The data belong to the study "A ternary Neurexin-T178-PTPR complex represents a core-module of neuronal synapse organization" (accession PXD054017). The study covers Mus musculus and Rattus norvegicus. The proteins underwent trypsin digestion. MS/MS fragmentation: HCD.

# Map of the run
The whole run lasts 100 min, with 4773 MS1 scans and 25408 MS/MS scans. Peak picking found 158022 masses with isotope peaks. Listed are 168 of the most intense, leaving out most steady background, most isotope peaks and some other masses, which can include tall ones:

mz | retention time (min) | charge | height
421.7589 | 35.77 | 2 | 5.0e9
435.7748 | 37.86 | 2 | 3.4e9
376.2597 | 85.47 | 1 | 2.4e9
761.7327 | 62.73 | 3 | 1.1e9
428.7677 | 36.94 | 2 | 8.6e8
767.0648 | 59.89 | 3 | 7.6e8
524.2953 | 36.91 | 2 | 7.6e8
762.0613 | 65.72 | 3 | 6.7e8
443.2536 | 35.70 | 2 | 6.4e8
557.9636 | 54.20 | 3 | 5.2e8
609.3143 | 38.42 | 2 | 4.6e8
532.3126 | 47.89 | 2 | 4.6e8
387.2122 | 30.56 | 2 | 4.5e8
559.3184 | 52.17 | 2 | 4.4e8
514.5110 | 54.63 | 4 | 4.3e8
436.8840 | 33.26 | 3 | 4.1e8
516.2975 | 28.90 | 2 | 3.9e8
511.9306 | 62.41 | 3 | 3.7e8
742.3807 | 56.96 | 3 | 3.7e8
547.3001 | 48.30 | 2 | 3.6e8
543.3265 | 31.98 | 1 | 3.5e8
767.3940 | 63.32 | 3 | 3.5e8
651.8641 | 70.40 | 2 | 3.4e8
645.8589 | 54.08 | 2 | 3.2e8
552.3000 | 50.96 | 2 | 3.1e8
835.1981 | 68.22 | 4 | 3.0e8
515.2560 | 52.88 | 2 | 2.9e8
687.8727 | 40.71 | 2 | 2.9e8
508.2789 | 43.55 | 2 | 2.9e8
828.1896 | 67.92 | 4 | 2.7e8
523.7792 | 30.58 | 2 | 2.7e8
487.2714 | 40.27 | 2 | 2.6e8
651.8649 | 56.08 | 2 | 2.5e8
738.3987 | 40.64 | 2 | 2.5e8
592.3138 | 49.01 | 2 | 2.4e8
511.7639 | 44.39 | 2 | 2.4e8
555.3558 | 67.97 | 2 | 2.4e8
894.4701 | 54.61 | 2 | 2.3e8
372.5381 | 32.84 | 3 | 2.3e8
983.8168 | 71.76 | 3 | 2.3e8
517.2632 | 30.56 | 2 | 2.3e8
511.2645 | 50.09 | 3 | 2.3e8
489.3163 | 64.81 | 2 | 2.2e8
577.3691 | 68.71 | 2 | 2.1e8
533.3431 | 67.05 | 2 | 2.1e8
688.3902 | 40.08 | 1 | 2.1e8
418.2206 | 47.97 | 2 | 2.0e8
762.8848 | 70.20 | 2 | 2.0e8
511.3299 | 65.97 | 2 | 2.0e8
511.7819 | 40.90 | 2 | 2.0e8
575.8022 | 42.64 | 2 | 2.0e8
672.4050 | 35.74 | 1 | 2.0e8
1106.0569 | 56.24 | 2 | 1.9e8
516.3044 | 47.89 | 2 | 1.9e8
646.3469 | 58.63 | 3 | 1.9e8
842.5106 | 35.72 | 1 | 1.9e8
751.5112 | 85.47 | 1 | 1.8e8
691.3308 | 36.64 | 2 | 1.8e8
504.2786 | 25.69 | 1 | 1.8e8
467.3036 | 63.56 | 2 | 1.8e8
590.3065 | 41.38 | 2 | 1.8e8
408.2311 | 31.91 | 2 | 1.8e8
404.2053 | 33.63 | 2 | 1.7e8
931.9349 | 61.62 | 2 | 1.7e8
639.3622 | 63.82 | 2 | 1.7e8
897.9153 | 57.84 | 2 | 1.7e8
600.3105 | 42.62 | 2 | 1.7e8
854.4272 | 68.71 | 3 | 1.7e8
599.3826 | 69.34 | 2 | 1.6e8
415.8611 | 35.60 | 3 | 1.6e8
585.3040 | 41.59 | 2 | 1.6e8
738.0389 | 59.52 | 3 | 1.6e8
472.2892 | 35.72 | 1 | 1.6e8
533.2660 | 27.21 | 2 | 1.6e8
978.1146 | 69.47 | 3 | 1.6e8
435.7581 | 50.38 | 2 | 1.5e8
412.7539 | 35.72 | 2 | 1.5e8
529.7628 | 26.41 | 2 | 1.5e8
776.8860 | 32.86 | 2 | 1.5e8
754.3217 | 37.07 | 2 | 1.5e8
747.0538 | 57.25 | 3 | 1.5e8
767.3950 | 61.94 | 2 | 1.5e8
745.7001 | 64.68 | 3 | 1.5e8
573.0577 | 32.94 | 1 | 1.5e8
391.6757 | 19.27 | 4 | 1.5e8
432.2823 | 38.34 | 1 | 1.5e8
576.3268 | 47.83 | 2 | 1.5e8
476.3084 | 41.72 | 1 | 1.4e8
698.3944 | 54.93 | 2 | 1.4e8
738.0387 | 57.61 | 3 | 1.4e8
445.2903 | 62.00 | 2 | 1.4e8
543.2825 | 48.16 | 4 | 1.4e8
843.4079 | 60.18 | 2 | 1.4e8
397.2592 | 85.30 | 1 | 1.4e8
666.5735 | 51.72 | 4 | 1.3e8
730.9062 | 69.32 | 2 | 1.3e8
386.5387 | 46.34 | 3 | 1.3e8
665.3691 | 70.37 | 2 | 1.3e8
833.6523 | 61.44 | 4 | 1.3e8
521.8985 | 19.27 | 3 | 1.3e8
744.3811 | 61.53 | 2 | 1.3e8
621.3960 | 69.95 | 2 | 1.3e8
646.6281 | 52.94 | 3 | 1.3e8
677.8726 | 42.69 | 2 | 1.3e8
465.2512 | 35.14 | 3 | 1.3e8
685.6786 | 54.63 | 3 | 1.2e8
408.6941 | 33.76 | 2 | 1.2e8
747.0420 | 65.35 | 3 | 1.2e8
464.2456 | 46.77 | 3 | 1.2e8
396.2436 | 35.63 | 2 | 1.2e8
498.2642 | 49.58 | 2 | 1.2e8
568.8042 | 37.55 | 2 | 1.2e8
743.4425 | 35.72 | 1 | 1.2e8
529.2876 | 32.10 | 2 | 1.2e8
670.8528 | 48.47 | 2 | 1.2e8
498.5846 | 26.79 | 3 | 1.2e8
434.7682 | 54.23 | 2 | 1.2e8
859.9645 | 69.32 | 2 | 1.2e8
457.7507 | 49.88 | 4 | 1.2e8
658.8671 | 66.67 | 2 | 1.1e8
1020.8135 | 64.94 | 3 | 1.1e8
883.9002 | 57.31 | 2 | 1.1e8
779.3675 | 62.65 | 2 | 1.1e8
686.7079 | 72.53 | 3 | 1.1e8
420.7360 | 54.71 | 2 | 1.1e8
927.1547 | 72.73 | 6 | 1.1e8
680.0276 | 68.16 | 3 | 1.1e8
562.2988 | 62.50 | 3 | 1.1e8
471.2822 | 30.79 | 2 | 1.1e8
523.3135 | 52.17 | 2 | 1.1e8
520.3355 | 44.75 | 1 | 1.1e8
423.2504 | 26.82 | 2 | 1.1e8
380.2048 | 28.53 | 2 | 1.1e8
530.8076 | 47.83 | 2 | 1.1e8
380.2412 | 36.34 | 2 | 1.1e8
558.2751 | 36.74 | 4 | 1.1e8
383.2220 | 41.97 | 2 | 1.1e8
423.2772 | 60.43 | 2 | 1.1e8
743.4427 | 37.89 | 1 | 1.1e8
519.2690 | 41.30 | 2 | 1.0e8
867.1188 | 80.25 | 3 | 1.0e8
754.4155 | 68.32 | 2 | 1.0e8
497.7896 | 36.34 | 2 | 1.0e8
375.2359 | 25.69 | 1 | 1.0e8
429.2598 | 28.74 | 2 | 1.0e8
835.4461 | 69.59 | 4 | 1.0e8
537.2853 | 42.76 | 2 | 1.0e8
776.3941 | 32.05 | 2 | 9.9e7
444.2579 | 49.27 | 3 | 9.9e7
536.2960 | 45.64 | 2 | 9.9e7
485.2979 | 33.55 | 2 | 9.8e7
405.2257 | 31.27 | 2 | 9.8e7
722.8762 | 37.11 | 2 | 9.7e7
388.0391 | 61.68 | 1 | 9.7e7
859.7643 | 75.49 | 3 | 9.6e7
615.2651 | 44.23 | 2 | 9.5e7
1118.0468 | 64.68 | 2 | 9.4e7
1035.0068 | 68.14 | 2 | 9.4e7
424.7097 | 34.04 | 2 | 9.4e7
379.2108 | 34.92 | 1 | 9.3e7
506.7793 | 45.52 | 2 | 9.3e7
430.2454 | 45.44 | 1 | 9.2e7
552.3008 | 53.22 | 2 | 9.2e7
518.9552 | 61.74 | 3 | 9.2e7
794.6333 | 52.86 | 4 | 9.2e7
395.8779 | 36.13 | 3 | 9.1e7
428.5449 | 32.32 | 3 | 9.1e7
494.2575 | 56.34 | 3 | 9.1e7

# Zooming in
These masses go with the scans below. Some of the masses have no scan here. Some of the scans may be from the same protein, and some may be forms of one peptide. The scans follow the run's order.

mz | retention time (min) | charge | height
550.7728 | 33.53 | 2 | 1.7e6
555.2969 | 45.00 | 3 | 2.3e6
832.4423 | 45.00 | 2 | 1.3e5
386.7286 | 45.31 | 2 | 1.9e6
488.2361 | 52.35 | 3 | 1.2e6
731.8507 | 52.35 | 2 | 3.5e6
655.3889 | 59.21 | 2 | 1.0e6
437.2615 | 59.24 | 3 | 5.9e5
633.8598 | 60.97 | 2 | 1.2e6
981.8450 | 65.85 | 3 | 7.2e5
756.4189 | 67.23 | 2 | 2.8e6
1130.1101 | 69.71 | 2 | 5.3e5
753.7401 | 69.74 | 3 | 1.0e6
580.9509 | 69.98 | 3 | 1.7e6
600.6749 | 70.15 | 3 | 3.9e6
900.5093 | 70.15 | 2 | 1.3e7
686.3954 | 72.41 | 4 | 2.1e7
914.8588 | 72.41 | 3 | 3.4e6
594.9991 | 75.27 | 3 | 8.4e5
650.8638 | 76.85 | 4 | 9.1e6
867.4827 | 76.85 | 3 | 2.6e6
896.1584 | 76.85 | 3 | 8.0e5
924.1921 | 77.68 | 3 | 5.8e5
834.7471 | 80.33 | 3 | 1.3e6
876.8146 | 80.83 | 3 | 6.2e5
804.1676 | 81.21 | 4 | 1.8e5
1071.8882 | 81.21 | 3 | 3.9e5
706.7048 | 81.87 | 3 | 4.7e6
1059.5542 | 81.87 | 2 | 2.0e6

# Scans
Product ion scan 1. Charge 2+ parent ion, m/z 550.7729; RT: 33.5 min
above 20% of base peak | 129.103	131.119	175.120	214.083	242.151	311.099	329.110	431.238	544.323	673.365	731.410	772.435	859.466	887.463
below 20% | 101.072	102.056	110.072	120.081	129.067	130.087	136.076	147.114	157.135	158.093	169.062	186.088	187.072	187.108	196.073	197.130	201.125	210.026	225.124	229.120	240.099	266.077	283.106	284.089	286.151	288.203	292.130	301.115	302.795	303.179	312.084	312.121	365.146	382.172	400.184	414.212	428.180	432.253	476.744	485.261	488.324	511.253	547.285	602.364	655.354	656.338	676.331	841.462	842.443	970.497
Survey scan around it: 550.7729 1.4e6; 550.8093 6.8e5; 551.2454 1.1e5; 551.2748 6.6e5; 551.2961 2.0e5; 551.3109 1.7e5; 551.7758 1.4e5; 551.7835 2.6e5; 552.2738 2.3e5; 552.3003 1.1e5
Ions assigned: imm Q (101.07), imm E (102.06), y1-NH3+ (158.09), y1+ (175.12), a2+ (186.09), internal AD (187.07), b2-H2O+ (196.07), internal VE-CO (201.13), b2+ (214.08), internal VE (229.12), internal LQ (242.15), y2-NH3+ (286.15), a3+ (301.12), y2+ (303.18), b3-H2O+ (311.10), b3-NH3+ (312.08), b3+ (329.11), a4+ (400.18), y3-NH3+ (414.21), b4+ (428.18), y3+ (431.24), y4+ (544.32), y5-H2O+ (655.35), y5-NH3+ (656.34), y5+ (673.37), y6+ (772.44), y7+ (887.46)
Ranked matches:
1. [+27.9949]-NADVELQQR (prob. 85%)
2. something unlisted (prob. 15%)
Source protein: AP-2 complex subunit alpha-2 (Ap2a2, P17427, Mus musculus) (or a close relative)

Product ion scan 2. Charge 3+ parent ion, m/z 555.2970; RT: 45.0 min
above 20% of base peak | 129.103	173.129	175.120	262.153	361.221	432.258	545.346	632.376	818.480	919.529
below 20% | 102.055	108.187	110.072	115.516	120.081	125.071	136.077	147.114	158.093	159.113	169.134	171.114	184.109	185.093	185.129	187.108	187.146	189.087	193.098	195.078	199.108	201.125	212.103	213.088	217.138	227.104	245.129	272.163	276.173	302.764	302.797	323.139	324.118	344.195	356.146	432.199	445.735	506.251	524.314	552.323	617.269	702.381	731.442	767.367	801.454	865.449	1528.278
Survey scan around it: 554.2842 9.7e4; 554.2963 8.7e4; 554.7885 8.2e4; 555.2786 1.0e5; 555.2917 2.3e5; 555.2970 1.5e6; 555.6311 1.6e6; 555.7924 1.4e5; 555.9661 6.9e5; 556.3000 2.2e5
Ions assigned: imm E (102.06), imm F (120.08), y1-NH3+ (158.09), internal SV-CO (159.11), internal AV (171.11), internal SL-CO (173.13), y1+ (175.12), a2+ (184.11), internal LA (185.13), internal SV (187.11), internal TS (189.09), b2-NH3+ (195.08), internal PE-CO (199.11), internal SL (201.13), b2+ (212.10), internal PE (227.10), y2+ (262.15), internal SLA (272.16), internal FK (276.17), b3-H2O+ (323.14), b3-NH3+ (324.12), y3-NH3+ (344.20), internal PEE (356.15), y3+ (361.22), y4+ (432.26), y10++ (524.31), y5+ (545.35), y6+ (632.38), y7+ (731.44), y8-NH3+ (801.45), y8+ (818.48), y9+ (919.53)
Ranked matches:
1. NPEEFKTSVSLAVSR (prob. 99%)
Source protein: AP-2 complex subunit alpha-2 (Ap2a2, P17427, Mus musculus)

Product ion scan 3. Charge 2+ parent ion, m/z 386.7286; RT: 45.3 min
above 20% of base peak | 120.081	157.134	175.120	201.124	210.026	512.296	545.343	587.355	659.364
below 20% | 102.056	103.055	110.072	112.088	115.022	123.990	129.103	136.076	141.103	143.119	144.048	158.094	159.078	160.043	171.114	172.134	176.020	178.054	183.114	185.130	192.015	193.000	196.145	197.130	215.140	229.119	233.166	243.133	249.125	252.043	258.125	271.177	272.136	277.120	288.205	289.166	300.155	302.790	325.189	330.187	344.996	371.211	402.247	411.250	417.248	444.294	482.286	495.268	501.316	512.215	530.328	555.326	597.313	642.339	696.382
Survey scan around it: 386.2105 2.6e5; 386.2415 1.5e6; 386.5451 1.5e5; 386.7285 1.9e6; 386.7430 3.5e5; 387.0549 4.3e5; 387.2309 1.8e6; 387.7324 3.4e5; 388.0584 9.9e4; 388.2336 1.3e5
Ions assigned: -
Ranked matches: unknown

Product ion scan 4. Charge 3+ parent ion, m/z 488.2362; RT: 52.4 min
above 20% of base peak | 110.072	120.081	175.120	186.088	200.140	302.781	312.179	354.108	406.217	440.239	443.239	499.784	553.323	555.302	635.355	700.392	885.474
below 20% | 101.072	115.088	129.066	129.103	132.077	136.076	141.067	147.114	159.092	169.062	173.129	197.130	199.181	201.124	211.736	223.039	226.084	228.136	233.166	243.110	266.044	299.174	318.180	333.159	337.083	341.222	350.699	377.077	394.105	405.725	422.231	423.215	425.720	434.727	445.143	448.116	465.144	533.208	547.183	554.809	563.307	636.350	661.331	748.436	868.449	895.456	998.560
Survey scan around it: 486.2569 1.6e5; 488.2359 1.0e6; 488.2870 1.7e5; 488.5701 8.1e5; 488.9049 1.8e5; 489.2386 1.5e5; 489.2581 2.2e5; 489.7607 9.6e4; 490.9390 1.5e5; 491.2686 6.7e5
Ions assigned: imm Q (101.07), imm H (110.07), imm F (120.08), y1+ (175.12), internal GQ (186.09), b2+ (223.04), internal NQ (243.11), internal C[+47.9847]N (266.04), internal QLG (299.17), y2+ (312.18), internal GQF (333.16), b3+ (337.08), y5++ (350.70), internal C[+47.9847]NQ (394.11), y6-NH3++ (406.22), y3-H2O+ (422.23), y3-NH3+ (423.22), y7-NH3++ (434.73), y3+ (440.24), y7++ (443.24), b4-NH3+ (448.12), b4+ (465.14), y8++ (499.78), y4+ (553.32), y9-NH3++ (555.30), y5+ (700.39), y7-NH3+ (868.45), y7+ (885.47), y8+ (998.56)
Ranked matches:
1. AC[+47.9847]NQLGQFLQHR (prob. 90%)
Source protein: AP-2 complex subunit alpha-2 (Ap2a2, P17427, Mus musculus) (or a close relative)

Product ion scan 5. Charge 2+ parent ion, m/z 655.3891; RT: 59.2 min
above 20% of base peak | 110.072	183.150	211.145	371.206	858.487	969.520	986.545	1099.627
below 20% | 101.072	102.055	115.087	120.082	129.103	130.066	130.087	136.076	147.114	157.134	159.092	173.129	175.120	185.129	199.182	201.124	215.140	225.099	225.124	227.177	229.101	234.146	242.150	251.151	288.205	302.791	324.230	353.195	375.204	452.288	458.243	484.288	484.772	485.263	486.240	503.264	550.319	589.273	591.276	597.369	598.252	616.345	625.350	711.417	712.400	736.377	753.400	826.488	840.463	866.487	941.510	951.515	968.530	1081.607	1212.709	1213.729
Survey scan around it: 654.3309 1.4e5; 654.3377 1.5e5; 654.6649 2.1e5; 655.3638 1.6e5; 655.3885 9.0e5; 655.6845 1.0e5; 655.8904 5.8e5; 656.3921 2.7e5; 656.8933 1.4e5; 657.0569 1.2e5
Ions assigned: imm Q (101.07), imm H (110.07), imm F (120.08), y1-H2O+ (129.10), y1-NH3+ (130.09), y1+ (147.11), a2+ (183.15), internal LI-CO (199.18), b2+ (211.15), internal HS (225.10), internal LI (227.18), y2+ (234.15), internal IQ (242.15), internal LH (251.15), b3+ (324.23), y3-H2O+ (353.20), y3+ (371.21), internal FNL (375.20), b4+ (452.29), y4+ (484.29), y8-H2O++ (484.77), y8-NH3++ (485.26), internal IQFN (503.26), y9++ (550.32), y5+ (597.37), y6+ (711.42), b7+ (826.49), y7+ (858.49), y8-H2O+ (968.53), y8-NH3+ (969.52), y8+ (986.55), y9+ (1099.63), y10+ (1212.71)
Ranked matches:
1. PLIQFNLLHSK (prob. 99%)
Source protein: AP-2 complex subunit alpha-2 (Ap2a2, P17427, Mus musculus)

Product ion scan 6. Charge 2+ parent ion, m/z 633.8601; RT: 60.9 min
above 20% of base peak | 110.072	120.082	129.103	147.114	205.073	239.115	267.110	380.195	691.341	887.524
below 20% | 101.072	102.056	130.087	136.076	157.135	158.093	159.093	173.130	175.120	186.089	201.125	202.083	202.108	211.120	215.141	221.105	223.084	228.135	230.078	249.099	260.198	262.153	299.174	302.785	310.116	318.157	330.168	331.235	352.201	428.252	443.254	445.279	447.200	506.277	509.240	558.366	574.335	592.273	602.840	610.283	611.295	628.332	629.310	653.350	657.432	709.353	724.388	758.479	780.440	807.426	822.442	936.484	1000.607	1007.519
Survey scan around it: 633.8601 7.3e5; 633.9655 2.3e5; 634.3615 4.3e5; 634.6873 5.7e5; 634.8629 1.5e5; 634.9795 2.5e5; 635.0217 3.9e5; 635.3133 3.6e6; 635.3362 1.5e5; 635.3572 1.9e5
Ions assigned: a1+ (102.06), imm H (110.07), y1-H2O+ (129.10), y1-NH3+ (130.09), y1+ (147.11), internal NA-CO (158.09), internal TV-CO (173.13), internal NA (186.09), internal TV (201.13), internal IN (228.14), a2+ (239.12), b2-H2O+ (249.10), y2+ (260.20), b2+ (267.11), internal INA (299.17), internal ETV (330.17), y3+ (331.24), a3+ (352.20), b3+ (380.20), y4-NH3+ (428.25), internal IETV (443.25), y4+ (445.28), b4+ (509.24), y5+ (558.37), b5-H2O+ (592.27), b5+ (610.28), y6+ (657.43), b6-H2O+ (691.34), b6+ (709.35), y7+ (758.48), b7+ (822.44), y8+ (887.52), b8+ (936.48), y9+ (1000.61), b9+ (1007.52)
Ranked matches:
1. [+27.9949]-THIETVINALK (prob. 85%)
2. something unlisted (prob. 15%)
Source protein: AP-2 complex subunit alpha-2 (Ap2a2, P17427, Mus musculus)

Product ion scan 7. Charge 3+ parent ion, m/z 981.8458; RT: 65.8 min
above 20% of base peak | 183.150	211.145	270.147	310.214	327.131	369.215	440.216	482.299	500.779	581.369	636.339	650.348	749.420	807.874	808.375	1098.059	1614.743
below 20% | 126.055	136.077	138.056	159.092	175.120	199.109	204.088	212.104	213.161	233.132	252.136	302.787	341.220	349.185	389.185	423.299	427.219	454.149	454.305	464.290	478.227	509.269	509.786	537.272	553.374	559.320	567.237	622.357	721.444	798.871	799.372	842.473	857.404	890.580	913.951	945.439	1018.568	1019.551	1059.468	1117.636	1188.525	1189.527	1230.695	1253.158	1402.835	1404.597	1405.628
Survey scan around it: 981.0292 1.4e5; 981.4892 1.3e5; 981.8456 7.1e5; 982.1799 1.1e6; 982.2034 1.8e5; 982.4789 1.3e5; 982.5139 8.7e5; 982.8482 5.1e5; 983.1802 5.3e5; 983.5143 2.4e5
Ions assigned: y1+ (175.12), a2+ (183.15), internal PT (199.11), b2+ (211.15), internal PN (212.10), internal LV (213.16), internal PTA-H2O (252.14), internal PTA (270.15), internal PLV (310.21), internal PND (327.13), y3+ (349.19), internal VPTA (369.22), internal LVPI (423.30), internal PITD (427.22), b4+ (440.22), y4+ (478.23), internal PTAVL (482.30), b5+ (537.27), internal PTAVLV (581.37), a6+ (622.36), internal PNDPLV (636.34), b6+ (650.35), b7+ (749.42), y15-H2O++ (798.87), y15-NH3++ (799.37), y15++ (807.87), y8+ (808.38), y16++ (857.40), y17++ (913.95), y9+ (945.44), b10+ (1018.57), y10+ (1059.47), y21++ (1098.06), b11+ (1117.64), y11+ (1188.53), y11+ M+1 (1189.53), b12+ (1230.70), y13+ (1404.60), y15+ (1614.74)
Ranked matches:
1. LPNDPLVPTAVLVPITDENHSATAESSR (prob. 98%)
Source protein: protein-tyrosine-phosphatase (Ptprk, A0ABK0LF19, Rattus norvegicus)

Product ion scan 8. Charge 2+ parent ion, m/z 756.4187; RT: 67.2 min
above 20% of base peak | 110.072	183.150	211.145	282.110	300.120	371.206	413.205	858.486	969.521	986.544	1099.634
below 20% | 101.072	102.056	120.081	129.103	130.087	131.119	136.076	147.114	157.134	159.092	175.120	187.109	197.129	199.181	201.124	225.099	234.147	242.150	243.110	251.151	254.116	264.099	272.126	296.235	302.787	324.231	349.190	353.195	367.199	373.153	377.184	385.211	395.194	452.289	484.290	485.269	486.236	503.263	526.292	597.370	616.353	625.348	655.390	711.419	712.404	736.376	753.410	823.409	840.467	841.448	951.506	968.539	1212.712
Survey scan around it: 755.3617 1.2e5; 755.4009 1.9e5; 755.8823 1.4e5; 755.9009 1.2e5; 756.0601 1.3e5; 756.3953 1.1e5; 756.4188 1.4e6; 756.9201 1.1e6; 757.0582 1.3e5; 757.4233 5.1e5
Against scan 5, this peptide measures about 202.06 Da heavier. Recurring here: that scan's y3+, y4+, y5+, y6+, y7+, y8+, y9+ and y10+. Moved by the same mass: scan 5's b2+ to 413.21 (b4+ here), b3+ to 526.29 (b5+ here).
Ions assigned: imm Q (101.07), imm H (110.07), imm F (120.08), y1-H2O+ (129.10), y1-NH3+ (130.09), y1+ (147.11), internal PL-CO (183.15), internal PL (211.15), internal HS (225.10), y2+ (234.15), internal IQ (242.15), internal LH (251.15), a3+ (272.13), b3-H2O+ (282.11), b3+ (300.12), internal PLI (324.23), y3-H2O+ (353.20), y3+ (371.21), a4+ (385.21), b4-H2O+ (395.19), b4+ (413.21), internal PLIQ (452.29), y4+ (484.29), y8-NH3++ (485.27), internal IQFN (503.26), b5+ (526.29), y5+ (597.37), y11++ (655.39), y6+ (711.42), y7-H2O+ (840.47), y7+ (858.49), y8-H2O+ (968.54), y8-NH3+ (969.52), y8+ (986.54), y9+ (1099.63), y10+ (1212.71)
Ranked matches:
1. [+27.9949]-SSPLIQFNLLHSK (prob. 90%)
Source protein: AP-2 complex subunit alpha-2 (Ap2a2, P17427, Mus musculus)

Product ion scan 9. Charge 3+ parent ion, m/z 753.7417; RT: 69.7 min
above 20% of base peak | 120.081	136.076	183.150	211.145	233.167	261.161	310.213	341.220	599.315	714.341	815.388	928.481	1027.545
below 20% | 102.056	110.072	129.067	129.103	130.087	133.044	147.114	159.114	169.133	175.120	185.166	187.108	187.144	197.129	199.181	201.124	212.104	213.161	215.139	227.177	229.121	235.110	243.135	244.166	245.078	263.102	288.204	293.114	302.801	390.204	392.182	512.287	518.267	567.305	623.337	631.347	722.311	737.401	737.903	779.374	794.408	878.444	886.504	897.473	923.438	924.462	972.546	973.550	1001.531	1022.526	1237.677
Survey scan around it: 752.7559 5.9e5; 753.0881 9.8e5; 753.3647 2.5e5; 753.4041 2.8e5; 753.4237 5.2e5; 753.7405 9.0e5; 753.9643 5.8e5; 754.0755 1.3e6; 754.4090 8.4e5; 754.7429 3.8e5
Ions assigned: imm E (102.06), imm F (120.08), internal AG (129.07), y1-H2O+ (129.10), y1-NH3+ (130.09), imm Y (136.08), y1+ (147.11), internal VP-CO (169.13), internal PI-CO (183.15), internal IV-CO (185.17), internal IT-CO (187.14), internal VP (197.13), internal EV-CO (201.12), internal PI (211.15), internal NP (212.10), internal IV (213.16), internal IT (215.14), internal EV (229.12), a2+ (233.17), internal LE (243.14), y2+ (244.17), b2+ (261.16), internal YE (293.11), internal VPI (310.21), y3+ (341.22), b3+ (390.20), internal YEV (392.18), y5+ (512.29), b5+ (518.27), y6+ (599.32), b6+ (631.35), y7+ (714.34), b7+ (794.41), y8+ (815.39), b8+ (923.44), y9+ (928.48), b9+ (1022.53), y10+ (1027.55), y12+ (1237.68)
Ranked matches:
1. FLEAGIYEVPIVITDSGNPPK (prob. 99%)
Source protein: Cadherin-2 (Cdh2, Q9Z1Y3, Rattus norvegicus)

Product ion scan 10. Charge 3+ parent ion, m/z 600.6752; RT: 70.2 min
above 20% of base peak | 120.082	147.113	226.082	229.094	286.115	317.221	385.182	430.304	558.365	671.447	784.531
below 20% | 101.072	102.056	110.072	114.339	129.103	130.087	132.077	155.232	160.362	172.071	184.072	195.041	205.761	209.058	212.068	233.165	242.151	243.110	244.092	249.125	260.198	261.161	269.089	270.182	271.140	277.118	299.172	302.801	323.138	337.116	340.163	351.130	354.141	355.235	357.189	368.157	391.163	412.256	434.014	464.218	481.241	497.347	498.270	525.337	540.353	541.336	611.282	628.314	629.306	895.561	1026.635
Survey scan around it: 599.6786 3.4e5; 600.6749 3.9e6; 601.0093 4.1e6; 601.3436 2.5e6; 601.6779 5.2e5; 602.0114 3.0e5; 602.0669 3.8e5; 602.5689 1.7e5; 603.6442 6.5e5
Ions assigned: imm Q (101.07), imm E (102.06), imm F (120.08), y1-H2O+ (129.10), y1-NH3+ (130.09), y1+ (147.11), internal NG (172.07), b2-NH3+ (212.07), internal EN-H2O (226.08), b2+ (229.09), internal LF-CO (233.17), internal QL (242.15), internal NQ (243.11), internal EN (244.09), internal FE-CO (249.13), y2+ (260.20), internal LF (261.16), b3-NH3+ (269.09), internal GVL (270.18), internal NGV (271.14), internal FE (277.12), b3+ (286.12), internal QIG (299.17), y3+ (317.22), internal QLL (355.24), a4+ (357.19), b4-NH3+ (368.16), b4+ (385.18), internal FEN (391.16), internal LQIG (412.26), y4+ (430.30), b5-NH3+ (481.24), b5+ (498.27), y5-NH3+ (541.34), y5+ (558.37), b6-NH3+ (628.31), y6+ (671.45), y7+ (784.53), y8-NH3+ (895.56), y9+ (1026.64)
Ranked matches:
1. NNGVLFENQLLQIGLK (prob. 99%)
Source protein: AP-2 complex subunit alpha-2 (Ap2a2, P17427, Mus musculus)

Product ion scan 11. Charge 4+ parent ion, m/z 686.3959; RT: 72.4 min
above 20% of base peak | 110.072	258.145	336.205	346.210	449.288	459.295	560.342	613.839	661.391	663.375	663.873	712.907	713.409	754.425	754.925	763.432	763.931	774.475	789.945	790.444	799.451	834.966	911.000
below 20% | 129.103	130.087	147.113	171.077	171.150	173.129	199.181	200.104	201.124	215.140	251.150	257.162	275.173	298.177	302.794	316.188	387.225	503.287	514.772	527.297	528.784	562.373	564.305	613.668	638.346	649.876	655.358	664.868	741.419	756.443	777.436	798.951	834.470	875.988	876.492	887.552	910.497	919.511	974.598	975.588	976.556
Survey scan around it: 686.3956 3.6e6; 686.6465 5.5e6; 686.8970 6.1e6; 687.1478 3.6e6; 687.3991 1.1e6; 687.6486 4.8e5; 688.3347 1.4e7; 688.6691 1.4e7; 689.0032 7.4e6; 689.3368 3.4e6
Ions assigned: imm H (110.07), y1-H2O+ (129.10), y1-NH3+ (130.09), y1+ (147.11), a2+ (171.15), internal VT-CO (173.13), internal AQ (200.10), internal VT (201.12), internal IT (215.14), internal HL (251.15), y2-H2O+ (257.16), y2-NH3+ (258.15), y2+ (275.17), internal ITT-H2O (298.18), internal ITT (316.19), b3+ (336.21), y3+ (346.21), internal TTLA (387.23), b4+ (449.29), y4+ (459.30), b9++ (528.78), y5+ (560.34), b5+ (562.37), b11++ (613.84), y6+ (661.39), b12++ (663.38), b12++ M+1 (663.87), b13++ (712.91), b13++ M+1 (713.41), b14-H2O++ (754.43), b14-NH3++ (754.93), b14++ (763.43), b14++ M+1 (763.93), y7+ (774.48), b15-H2O++ (789.95), b15-H2O++ M+1 (790.44), b15++ (798.95), b15++ M+1 (799.45), b16++ (834.47), b16++ M+1 (834.97), b17-H2O++ (875.99), b17-H2O++ M+1 (876.49), y8+ (887.55), b8+ (919.51), y9+ (974.60)
Ranked matches:
1. VVHLLNDQHLGVVTAATSLITTLAQK (prob. 99%)
Source protein: AP-2 complex subunit alpha-2 (Ap2a2, P17427, Mus musculus)

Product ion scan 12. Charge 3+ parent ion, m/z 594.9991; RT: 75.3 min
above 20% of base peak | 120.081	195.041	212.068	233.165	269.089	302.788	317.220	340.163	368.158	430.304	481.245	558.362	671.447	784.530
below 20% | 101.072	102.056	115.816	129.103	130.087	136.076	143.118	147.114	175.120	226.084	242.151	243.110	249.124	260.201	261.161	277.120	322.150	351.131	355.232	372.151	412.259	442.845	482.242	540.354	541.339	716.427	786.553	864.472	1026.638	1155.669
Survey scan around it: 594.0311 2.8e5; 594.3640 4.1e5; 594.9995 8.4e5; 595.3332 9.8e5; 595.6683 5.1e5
Ions assigned: imm Q (101.07), imm E (102.06), imm F (120.08), y1-H2O+ (129.10), y1-NH3+ (130.09), y1+ (147.11), b2-NH3+ (195.04), b2+ (212.07), internal LF-CO (233.17), internal QL (242.15), internal NQ (243.11), internal FE-CO (249.12), y2+ (260.20), internal LF (261.16), b3+ (269.09), internal FE (277.12), y3+ (317.22), a4+ (340.16), b4-NH3+ (351.13), b4+ (368.16), internal ENQ (372.15), internal LQIG (412.26), y4+ (430.30), b5+ (481.25), y5-NH3+ (541.34), y5+ (558.36), y6+ (671.45), y7+ (784.53), y9+ (1026.64), y10+ (1155.67)
Ranked matches:
1. N[-17.0265]NGVLFENQLLQIGLK (prob. 35%)
2. NN[-17.0265]GVLFENQLLQIGLK (prob. 35%)
3. something unlisted (prob. 30%)
These differ only in where the modification sits.
Source protein: AP-2 complex subunit alpha-2 (Ap2a2, P17427, Mus musculus), if the peptide is right

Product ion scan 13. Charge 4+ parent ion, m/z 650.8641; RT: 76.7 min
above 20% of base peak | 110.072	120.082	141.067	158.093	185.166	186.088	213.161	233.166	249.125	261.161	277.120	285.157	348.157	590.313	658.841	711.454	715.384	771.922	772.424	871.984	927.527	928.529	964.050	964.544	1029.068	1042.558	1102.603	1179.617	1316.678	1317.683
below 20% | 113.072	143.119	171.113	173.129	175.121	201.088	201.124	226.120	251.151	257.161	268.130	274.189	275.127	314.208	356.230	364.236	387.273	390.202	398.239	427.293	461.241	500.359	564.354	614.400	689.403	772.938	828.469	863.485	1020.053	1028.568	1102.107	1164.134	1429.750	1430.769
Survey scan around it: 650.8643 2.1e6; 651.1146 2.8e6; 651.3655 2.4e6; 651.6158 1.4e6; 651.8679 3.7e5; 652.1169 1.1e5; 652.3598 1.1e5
Ions assigned: imm H (110.07), imm F (120.08), internal AV-CO (143.12), a2+ (158.09), internal AV (171.11), internal IS-CO (173.13), y1+ (175.12), internal VL-CO (185.17), b2+ (186.09), internal EA (201.09), internal IS (201.12), internal VL (213.16), internal LF-CO (233.17), internal FE-CO (249.13), internal IH (251.15), a3+ (257.16), internal LF (261.16), b3-NH3+ (268.13), y2+ (274.19), internal HH (275.13), internal FE (277.12), b3+ (285.16), internal ISL (314.21), internal FEA (348.16), y6++ (356.23), internal IIH (364.24), y3+ (387.27), internal LFE (390.20), b4+ (398.24), internal ISLI (427.29), internal LFEA (461.24), y4+ (500.36), y10++ (590.31), y5+ (614.40), y11++ (658.84), y6+ (711.45), y12++ (715.38), y13++ (771.92), y13++ M+1 (772.42), y14++ (828.47), y15++ (871.98), y8+ (927.53), y16++ (928.53), y17++ (964.05), y17++ M+1 (964.54), y18-NH3++ (1020.05), y18++ (1028.57), y18++ M+1 (1029.07), y9+ (1042.56), y19++ (1102.11), y19++ M+1 (1102.60), b21++ (1164.13), y10+ (1179.62), y11+ (1316.68), y11+ M+1 (1317.68), y12+ (1429.75)
Ranked matches:
1. NAVLFEAISLIIHHDSEPNLLVR (prob. 99%)
Source protein: AP-2 complex subunit alpha-2 (Ap2a2, P17427, Mus musculus)

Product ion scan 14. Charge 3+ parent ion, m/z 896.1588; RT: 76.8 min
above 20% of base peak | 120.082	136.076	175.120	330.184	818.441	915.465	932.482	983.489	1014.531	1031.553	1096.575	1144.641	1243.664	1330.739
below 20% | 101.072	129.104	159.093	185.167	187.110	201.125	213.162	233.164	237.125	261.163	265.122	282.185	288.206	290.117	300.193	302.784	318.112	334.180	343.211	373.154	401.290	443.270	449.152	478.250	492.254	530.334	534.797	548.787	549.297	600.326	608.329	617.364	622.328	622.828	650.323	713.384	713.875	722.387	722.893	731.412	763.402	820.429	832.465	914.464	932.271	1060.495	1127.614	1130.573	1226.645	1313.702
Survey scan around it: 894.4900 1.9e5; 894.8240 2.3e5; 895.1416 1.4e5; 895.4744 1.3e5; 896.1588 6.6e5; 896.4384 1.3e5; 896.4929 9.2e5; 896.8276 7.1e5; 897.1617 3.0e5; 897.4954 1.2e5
Ions assigned: imm Q (101.07), imm F (120.08), imm Y (136.08), y1+ (175.12), internal VL-CO (185.17), internal SV (187.11), internal IS (201.13), internal VL (213.16), internal LF-CO (233.16), a2+ (237.13), internal LF (261.16), b2+ (265.12), internal ISV-H2O (282.19), y2+ (288.21), internal ISV (300.19), internal IGY (334.18), y3+ (401.29), b8++ (492.25), y4+ (530.33), b9++ (548.79), y5+ (617.36), b10++ (622.33), b10++ M+1 (622.83), b5+ (650.32), b12-H2O++ (713.38), b12-NH3++ (713.88), b12++ (722.39), b12++ M+1 (722.89), y6+ (731.41), b6+ (763.40), y7+ (818.44), b7+ (820.43), y8-H2O+ (914.46), y8-NH3+ (915.47), y8+ (932.48), b8+ (983.49), y9-NH3+ (1014.53), y9+ (1031.55), b9+ (1096.58), y10-NH3+ (1127.61), y10+ (1144.64), b10+ (1243.66), y12-NH3+ (1313.70), y12+ (1330.74)
Ranked matches:
1. YTEKQIGYLFISVLVNSNSELIR (prob. 99%)
Source protein: AP-2 complex subunit alpha-2 (Ap2a2, P17427, Mus musculus) (or a close relative)

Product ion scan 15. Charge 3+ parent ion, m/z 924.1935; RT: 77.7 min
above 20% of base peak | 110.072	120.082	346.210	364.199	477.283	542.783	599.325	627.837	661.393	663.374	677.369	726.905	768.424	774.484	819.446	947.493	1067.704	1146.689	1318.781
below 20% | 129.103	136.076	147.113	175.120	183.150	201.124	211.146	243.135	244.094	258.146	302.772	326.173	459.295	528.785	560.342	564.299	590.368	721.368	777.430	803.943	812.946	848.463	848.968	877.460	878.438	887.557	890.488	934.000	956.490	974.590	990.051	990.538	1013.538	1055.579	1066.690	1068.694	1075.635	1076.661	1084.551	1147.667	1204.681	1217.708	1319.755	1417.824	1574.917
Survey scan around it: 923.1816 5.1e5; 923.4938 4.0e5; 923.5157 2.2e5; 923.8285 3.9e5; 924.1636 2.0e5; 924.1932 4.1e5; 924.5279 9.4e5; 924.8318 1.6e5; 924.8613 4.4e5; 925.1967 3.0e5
Compared with scan 11, this peptide measures about 28.00 Da heavier. Recurring here: that scan's y1+, y3+, y4+, y5+, y6+, y7+, y8+ and y9+. Shifted by that mass, divided by the ion's charge: scan 11's b3+ to 364.20, b4+ to 477.28, b5+ to 590.37, b8+ to 947.49, b9++ to 542.78.
Ions assigned: imm H (110.07), y1-H2O+ (129.10), y1+ (147.11), internal VT (201.12), internal DQ (244.09), y2-NH3+ (258.15), y3+ (346.21), b3+ (364.20), y4+ (459.30), b4+ (477.28), b9++ (542.78), y5+ (560.34), b5+ (590.37), b10++ (599.33), b11++ (627.84), y6+ (661.39), b12++ (677.37), b13++ (726.91), b14-H2O++ (768.42), y7+ (774.48), b14++ (777.43), b15-H2O++ (803.94), b15++ (812.95), b7+ (819.45), b16++ (848.46), b16++ M+1 (848.97), y8+ (887.56), b17-NH3++ (890.49), b18-NH3++ (934.00), b8+ (947.49), y9+ (974.59), b19-H2O++ (990.05), b19-NH3++ (990.54), b20++ (1055.58), y10+ (1075.64), b9+ (1084.55), y11+ (1146.69), b23-NH3++ (1204.68), y12+ (1217.71), y13+ (1318.78), y14+ (1417.82)
Ranked matches:
1. [+27.9949]-VVHLLNDQHLGVVTAATSLITTLAQK (prob. 90%)
Source protein: AP-2 complex subunit alpha-2 (Ap2a2, P17427, Mus musculus)

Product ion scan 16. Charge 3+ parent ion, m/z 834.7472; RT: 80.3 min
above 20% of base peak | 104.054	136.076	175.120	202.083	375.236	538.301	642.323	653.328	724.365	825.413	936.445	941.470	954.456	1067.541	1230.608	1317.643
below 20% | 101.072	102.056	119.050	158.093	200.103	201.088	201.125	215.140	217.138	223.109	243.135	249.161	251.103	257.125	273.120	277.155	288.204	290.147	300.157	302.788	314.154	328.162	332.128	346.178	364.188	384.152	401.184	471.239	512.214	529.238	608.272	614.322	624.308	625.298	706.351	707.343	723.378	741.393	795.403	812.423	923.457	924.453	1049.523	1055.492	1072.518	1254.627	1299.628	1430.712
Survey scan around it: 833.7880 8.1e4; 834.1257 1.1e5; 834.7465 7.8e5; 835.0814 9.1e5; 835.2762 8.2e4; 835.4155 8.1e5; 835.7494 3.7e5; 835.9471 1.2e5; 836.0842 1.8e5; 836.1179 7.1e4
Ions assigned: imm Q (101.07), imm E (102.06), imm M (104.05), imm Y (136.08), y1-NH3+ (158.09), y1+ (175.12), internal AQ (200.10), internal AE (201.09), internal LS (201.13), b2+ (202.08), internal LE-CO (215.14), internal SY-CO (223.11), internal LE (243.14), internal YL-CO (249.16), internal SY (251.10), internal QQ (257.13), b3+ (273.12), internal YL (277.16), y2+ (288.20), internal VAE (300.16), internal AQQ (328.16), internal AEM (332.13), internal LSY-H2O (346.18), internal LSY (364.19), y3+ (375.24), b4-NH3+ (384.15), b5-NH3+ (512.21), b5+ (529.24), y4+ (538.30), b6-H2O+ (624.31), b6-NH3+ (625.30), b6+ (642.32), y5+ (653.33), y6-H2O+ (706.35), y6-NH3+ (707.34), b7-H2O+ (723.38), y6+ (724.37), b7+ (741.39), b8-NH3+ (795.40), b8+ (812.42), y7+ (825.41), b9-H2O+ (923.46), b9-NH3+ (924.45), y8-H2O+ (936.45), b9+ (941.47), y8+ (954.46), y9-H2O+ (1049.52), b10-NH3+ (1055.49), y9+ (1067.54), b10+ (1072.52), y10+ (1230.61), b12-H2O+ (1254.63), y11-H2O+ (1299.63), y11+ (1317.64), y12+ (1430.71)
Ranked matches:
1. SNAQQIVAEMLSYLETADYSIR (prob. 99%)
Source protein: AP-2 complex subunit alpha-2 (Ap2a2, P17427, Mus musculus)

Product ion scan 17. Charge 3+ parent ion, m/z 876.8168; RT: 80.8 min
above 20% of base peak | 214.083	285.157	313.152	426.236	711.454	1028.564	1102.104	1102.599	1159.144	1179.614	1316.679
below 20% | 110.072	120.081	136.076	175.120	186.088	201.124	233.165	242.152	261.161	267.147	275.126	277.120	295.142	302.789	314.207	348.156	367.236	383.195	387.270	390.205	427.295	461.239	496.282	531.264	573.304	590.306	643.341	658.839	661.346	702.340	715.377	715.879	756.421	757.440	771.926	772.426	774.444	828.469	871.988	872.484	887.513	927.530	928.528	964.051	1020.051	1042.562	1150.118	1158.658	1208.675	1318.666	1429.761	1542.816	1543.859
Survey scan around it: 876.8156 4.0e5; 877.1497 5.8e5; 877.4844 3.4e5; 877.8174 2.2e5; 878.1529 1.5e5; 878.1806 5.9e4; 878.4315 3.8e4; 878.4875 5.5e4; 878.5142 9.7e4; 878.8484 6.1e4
Against scan 13, the neutral mass is about 28.00 Da heavier. The peaks in common include scan 13's y12++, y13++, y14++, y15++, y16++, y17++, y18++ and y19++. Shifted by that mass: scan 13's b2+ to 214.08, b3+ to 313.15, b4+ to 426.24.
Ions assigned: imm H (110.07), imm F (120.08), y1+ (175.12), a2+ (186.09), internal IS (201.12), b2+ (214.08), internal LF-CO (233.17), internal LF (261.16), internal HH (275.13), internal FE (277.12), a3+ (285.16), b3-H2O+ (295.14), b3+ (313.15), internal ISL (314.21), internal FEA (348.16), y3+ (387.27), internal LFE (390.21), b4+ (426.24), internal ISLI (427.30), internal LFEA (461.24), b5+ (573.30), y10++ (590.31), y11++ (658.84), b6+ (702.34), y6+ (711.45), y12++ (715.38), y12++ M+1 (715.88), y13++ (771.93), y13++ M+1 (772.43), y14++ (828.47), y15++ (871.99), y15++ M+1 (872.48), y8+ (927.53), y16++ (928.53), y17++ (964.05), y18-NH3++ (1020.05), y18++ (1028.56), y9+ (1042.56), y19++ (1102.10), y19++ M+1 (1102.60), y20-NH3++ (1150.12), y20++ (1158.66), y10+ (1179.61), y11+ (1316.68), y12+ (1429.76)
Ranked matches:
1. [+27.9949]-NAVLFEAISLIIHHDSEPNLLVR (prob. 90%)
Source protein: AP-2 complex subunit alpha-2 (Ap2a2, P17427, Mus musculus)

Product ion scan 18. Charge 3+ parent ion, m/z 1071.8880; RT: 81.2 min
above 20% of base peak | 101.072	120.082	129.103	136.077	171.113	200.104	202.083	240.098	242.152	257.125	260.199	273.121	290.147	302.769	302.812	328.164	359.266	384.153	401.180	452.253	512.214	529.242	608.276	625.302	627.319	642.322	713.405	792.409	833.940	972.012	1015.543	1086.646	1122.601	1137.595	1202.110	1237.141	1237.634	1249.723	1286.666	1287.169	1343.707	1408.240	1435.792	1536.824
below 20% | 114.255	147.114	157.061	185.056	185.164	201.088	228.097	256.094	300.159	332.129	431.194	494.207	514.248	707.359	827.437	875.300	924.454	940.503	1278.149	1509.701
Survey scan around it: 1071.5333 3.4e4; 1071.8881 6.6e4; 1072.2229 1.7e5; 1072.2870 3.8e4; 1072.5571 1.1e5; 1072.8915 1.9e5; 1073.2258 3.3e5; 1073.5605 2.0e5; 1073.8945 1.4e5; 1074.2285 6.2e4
Against scan 16, the neutral mass is about 711.42 Da heavier. Recurring here: scan 16's b2+, b3+, b5+ and b6+. Moved by the same mass: scan 16's y3+ to 1086.65 (y9+ here), y4+ to 1249.72 (y10+ here), y6+ to 1435.79 (y12+ here), y7+ to 1536.82 (y13+ here).
Ions assigned: imm Q (101.07), y1-H2O+ (129.10), imm Y (136.08), y1+ (147.11), internal VA (171.11), b2-NH3+ (185.06), internal AQ (200.10), internal AE (201.09), b2+ (202.08), internal QI (242.15), b3-NH3+ (256.09), internal QQ (257.13), y2+ (260.20), b3+ (273.12), internal VAE (300.16), internal AQQ (328.16), internal AEM (332.13), y3+ (359.27), b4-NH3+ (384.15), b4+ (401.18), b5-NH3+ (512.21), b5+ (529.24), b6-NH3+ (625.30), b6+ (642.32), y6-NH3+ (713.41), b9-NH3+ (924.45), y9+ (1086.65), y21++ (1237.14), y21++ M+1 (1237.63), y10+ (1249.72), y22-NH3++ (1278.15), y22++ (1286.67), y22++ M+1 (1287.17), y12+ (1435.79), y13+ (1536.82)
Ranked matches:
1. SNAQQIVAEMLSYLETADYSIREEIVLK (prob. 90%)
Source protein: AP-2 complex subunit alpha-2 (Ap2a2, P17427, Mus musculus)

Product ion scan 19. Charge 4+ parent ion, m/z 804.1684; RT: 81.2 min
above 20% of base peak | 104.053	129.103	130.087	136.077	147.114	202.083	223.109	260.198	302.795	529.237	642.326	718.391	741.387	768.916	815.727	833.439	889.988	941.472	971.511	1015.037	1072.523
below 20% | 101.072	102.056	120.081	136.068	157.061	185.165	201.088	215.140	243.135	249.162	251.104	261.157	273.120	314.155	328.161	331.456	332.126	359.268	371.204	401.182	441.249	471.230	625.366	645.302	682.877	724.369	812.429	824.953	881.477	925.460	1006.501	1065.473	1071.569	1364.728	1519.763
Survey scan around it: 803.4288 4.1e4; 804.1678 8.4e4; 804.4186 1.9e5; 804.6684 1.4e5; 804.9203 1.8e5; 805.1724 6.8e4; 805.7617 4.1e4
The same neutral mass as scan 18, in a different charge state and at about the same time. The peaks in common include scan 18's b2+, b3+, b4+, b5+, b6+, y1+, y2+ and y3+.
Ions assigned: imm Q (101.07), imm E (102.06), imm M (104.05), y1-H2O+ (129.10), y1-NH3+ (130.09), imm Y (136.08), y1+ (147.11), internal AE (201.09), b2+ (202.08), internal LE-CO (215.14), internal SY-CO (223.11), internal LE (243.14), internal SY (251.10), y2+ (260.20), b3+ (273.12), internal AQQ (328.16), y3+ (359.27), b4+ (401.18), internal AQQI (441.25), b5+ (529.24), y10++ (625.37), b6+ (642.33), y11++ (682.88), y12++ (718.39), b7-NH3+ (724.37), b7+ (741.39), y13++ (768.92), b8+ (812.43), y14++ (833.44), y15-NH3++ (881.48), y15++ (889.99), b9+ (941.47), y16++ (971.51), y17-NH3++ (1006.50), y17++ (1015.04), y18++ (1071.57), b10+ (1072.52), y11+ (1364.73)
Ranked matches:
1. SNAQQIVAEMLSYLETADYSIREEIVLK (prob. 99%)
Source protein: AP-2 complex subunit alpha-2 (Ap2a2, P17427, Mus musculus)

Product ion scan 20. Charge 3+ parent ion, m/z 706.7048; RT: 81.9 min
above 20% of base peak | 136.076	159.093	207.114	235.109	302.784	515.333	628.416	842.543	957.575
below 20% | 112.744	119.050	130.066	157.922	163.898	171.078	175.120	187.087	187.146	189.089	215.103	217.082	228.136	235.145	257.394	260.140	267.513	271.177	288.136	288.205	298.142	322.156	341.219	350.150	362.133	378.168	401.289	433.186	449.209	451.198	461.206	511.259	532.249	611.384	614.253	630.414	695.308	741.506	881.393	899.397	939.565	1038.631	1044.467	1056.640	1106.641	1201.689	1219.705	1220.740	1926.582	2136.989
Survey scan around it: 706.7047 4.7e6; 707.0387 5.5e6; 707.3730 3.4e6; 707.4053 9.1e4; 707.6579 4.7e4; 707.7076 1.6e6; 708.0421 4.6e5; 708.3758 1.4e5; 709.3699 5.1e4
Ions assigned: imm Y (136.08), imm W (159.09), y1+ (175.12), internal DT-CO (189.09), a2+ (207.11), internal VD (215.10), internal DT (217.08), internal LN (228.14), b2+ (235.11), internal TW-CO (260.14), y2-NH3+ (271.18), internal TW (288.14), y2+ (288.21), internal WY-CO (322.16), internal ILN (341.22), internal WY (350.15), internal VDY (378.17), y3+ (401.29), internal YTW-H2O (433.19), b4+ (449.21), internal YTW (451.20), y4+ (515.33), y5-NH3+ (611.38), y5+ (628.42), b6-H2O+ (695.31), y6+ (741.51), y7+ (842.54), b7-H2O+ (881.39), b7+ (899.40), y8-H2O+ (939.57), y8+ (957.58), y9-H2O+ (1038.63), y9+ (1056.64), y10-H2O+ (1201.69), y10+ (1219.71)
Ranked matches:
1. YAVDYTWYVDTILNLIR (prob. 99%)
Source protein: AP-2 complex subunit alpha-2 (Ap2a2, P17427, Mus musculus)

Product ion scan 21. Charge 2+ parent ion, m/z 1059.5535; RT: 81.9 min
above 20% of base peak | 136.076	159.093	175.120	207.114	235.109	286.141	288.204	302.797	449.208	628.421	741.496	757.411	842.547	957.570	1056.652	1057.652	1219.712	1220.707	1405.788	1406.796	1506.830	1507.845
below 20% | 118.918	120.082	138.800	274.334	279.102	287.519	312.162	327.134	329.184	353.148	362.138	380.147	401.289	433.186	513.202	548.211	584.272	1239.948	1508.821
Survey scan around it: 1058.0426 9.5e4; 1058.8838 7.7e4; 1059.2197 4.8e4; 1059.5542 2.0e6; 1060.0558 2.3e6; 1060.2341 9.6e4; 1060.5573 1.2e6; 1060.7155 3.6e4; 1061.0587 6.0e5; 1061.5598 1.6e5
The same neutral mass as scan 20, at another charge and at about the same time. Recurring here: that scan's y2+, y3+, y5+, y6+, y7+, y8+, y9+ and y10+.
Ions assigned: imm Y (136.08), imm W (159.09), y1+ (175.12), a2+ (207.11), b2+ (235.11), internal AVD (286.14), y2+ (288.20), internal DYT-H2O (362.14), internal DYT (380.15), y3+ (401.29), b4+ (449.21), y5+ (628.42), y6+ (741.50), y7+ (842.55), y8+ (957.57), y9+ (1056.65), y9+ M+1 (1057.65), y10+ (1219.71), y10+ M+1 (1220.71), y11+ (1405.79), y12+ (1506.83)
Ranked matches:
1. YAVDYTWYVDTILNLIR (prob. 99%)
Source protein: AP-2 complex subunit alpha-2 (Ap2a2, P17427, Mus musculus)

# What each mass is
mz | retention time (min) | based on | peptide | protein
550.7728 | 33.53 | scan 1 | [+27.9949]-NADVELQQR | Ap2a2 (or a close relative)
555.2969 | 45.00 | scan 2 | NPEEFKTSVSLAVSR | Ap2a2
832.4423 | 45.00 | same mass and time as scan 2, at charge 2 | NPEEFKTSVSLAVSR | Ap2a2
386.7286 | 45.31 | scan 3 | unassigned | -
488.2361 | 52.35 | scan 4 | AC[+47.9847]NQLGQFLQHR | Ap2a2 (or a close relative)
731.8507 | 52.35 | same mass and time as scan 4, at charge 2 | AC[+47.9847]NQLGQFLQHR | Ap2a2 (or a close relative)
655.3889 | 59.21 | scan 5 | PLIQFNLLHSK | Ap2a2
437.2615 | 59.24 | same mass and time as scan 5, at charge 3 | PLIQFNLLHSK | Ap2a2
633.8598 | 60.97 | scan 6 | [+27.9949]-THIETVINALK | Ap2a2
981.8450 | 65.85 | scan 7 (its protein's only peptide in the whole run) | LPNDPLVPTAVLVPITDENHSATAESSR | Ptprk (rests on one peptide)
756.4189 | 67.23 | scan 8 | [+27.9949]-SSPLIQFNLLHSK | Ap2a2
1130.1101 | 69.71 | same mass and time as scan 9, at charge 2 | FLEAGIYEVPIVITDSGNPPK | Cdh2
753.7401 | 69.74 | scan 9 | FLEAGIYEVPIVITDSGNPPK | Cdh2
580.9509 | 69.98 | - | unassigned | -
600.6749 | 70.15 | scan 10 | NNGVLFENQLLQIGLK | Ap2a2
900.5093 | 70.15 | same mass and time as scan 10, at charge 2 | NNGVLFENQLLQIGLK | Ap2a2
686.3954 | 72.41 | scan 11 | VVHLLNDQHLGVVTAATSLITTLAQK | Ap2a2
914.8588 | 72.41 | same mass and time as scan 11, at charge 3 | VVHLLNDQHLGVVTAATSLITTLAQK | Ap2a2
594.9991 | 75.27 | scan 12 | N[-17.0265]NGVLFENQLLQIGLK (only a guess) | Ap2a2, if the peptide is right
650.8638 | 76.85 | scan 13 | NAVLFEAISLIIHHDSEPNLLVR | Ap2a2
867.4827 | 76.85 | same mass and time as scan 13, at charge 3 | NAVLFEAISLIIHHDSEPNLLVR | Ap2a2
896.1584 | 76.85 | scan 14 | YTEKQIGYLFISVLVNSNSELIR | Ap2a2 (or a close relative)
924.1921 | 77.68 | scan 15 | [+27.9949]-VVHLLNDQHLGVVTAATSLITTLAQK | Ap2a2
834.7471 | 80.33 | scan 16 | SNAQQIVAEMLSYLETADYSIR | Ap2a2
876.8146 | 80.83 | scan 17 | [+27.9949]-NAVLFEAISLIIHHDSEPNLLVR | Ap2a2
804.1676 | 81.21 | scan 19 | SNAQQIVAEMLSYLETADYSIREEIVLK | Ap2a2
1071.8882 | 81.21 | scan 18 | SNAQQIVAEMLSYLETADYSIREEIVLK | Ap2a2
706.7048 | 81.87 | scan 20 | YAVDYTWYVDTILNLIR | Ap2a2
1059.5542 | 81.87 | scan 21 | YAVDYTWYVDTILNLIR | Ap2a2

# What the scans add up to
- Scans 1, 2, 4, 5, 6, 8, 10, 11, 13, 14, 15, 16, 17, 18, 19, 20 and 21: 13 peptides of AP-2 complex subunit alpha-2 (Ap2a2, P17427, Mus musculus). These scans cover residues 88-110, 192-232, 306-340, 367-377, 399-426, 434-450, 516-528, 570-578 and 712-727 of its 938 residues. 3 of the peptides could also come from a close relative. Scan 12 may belong here too.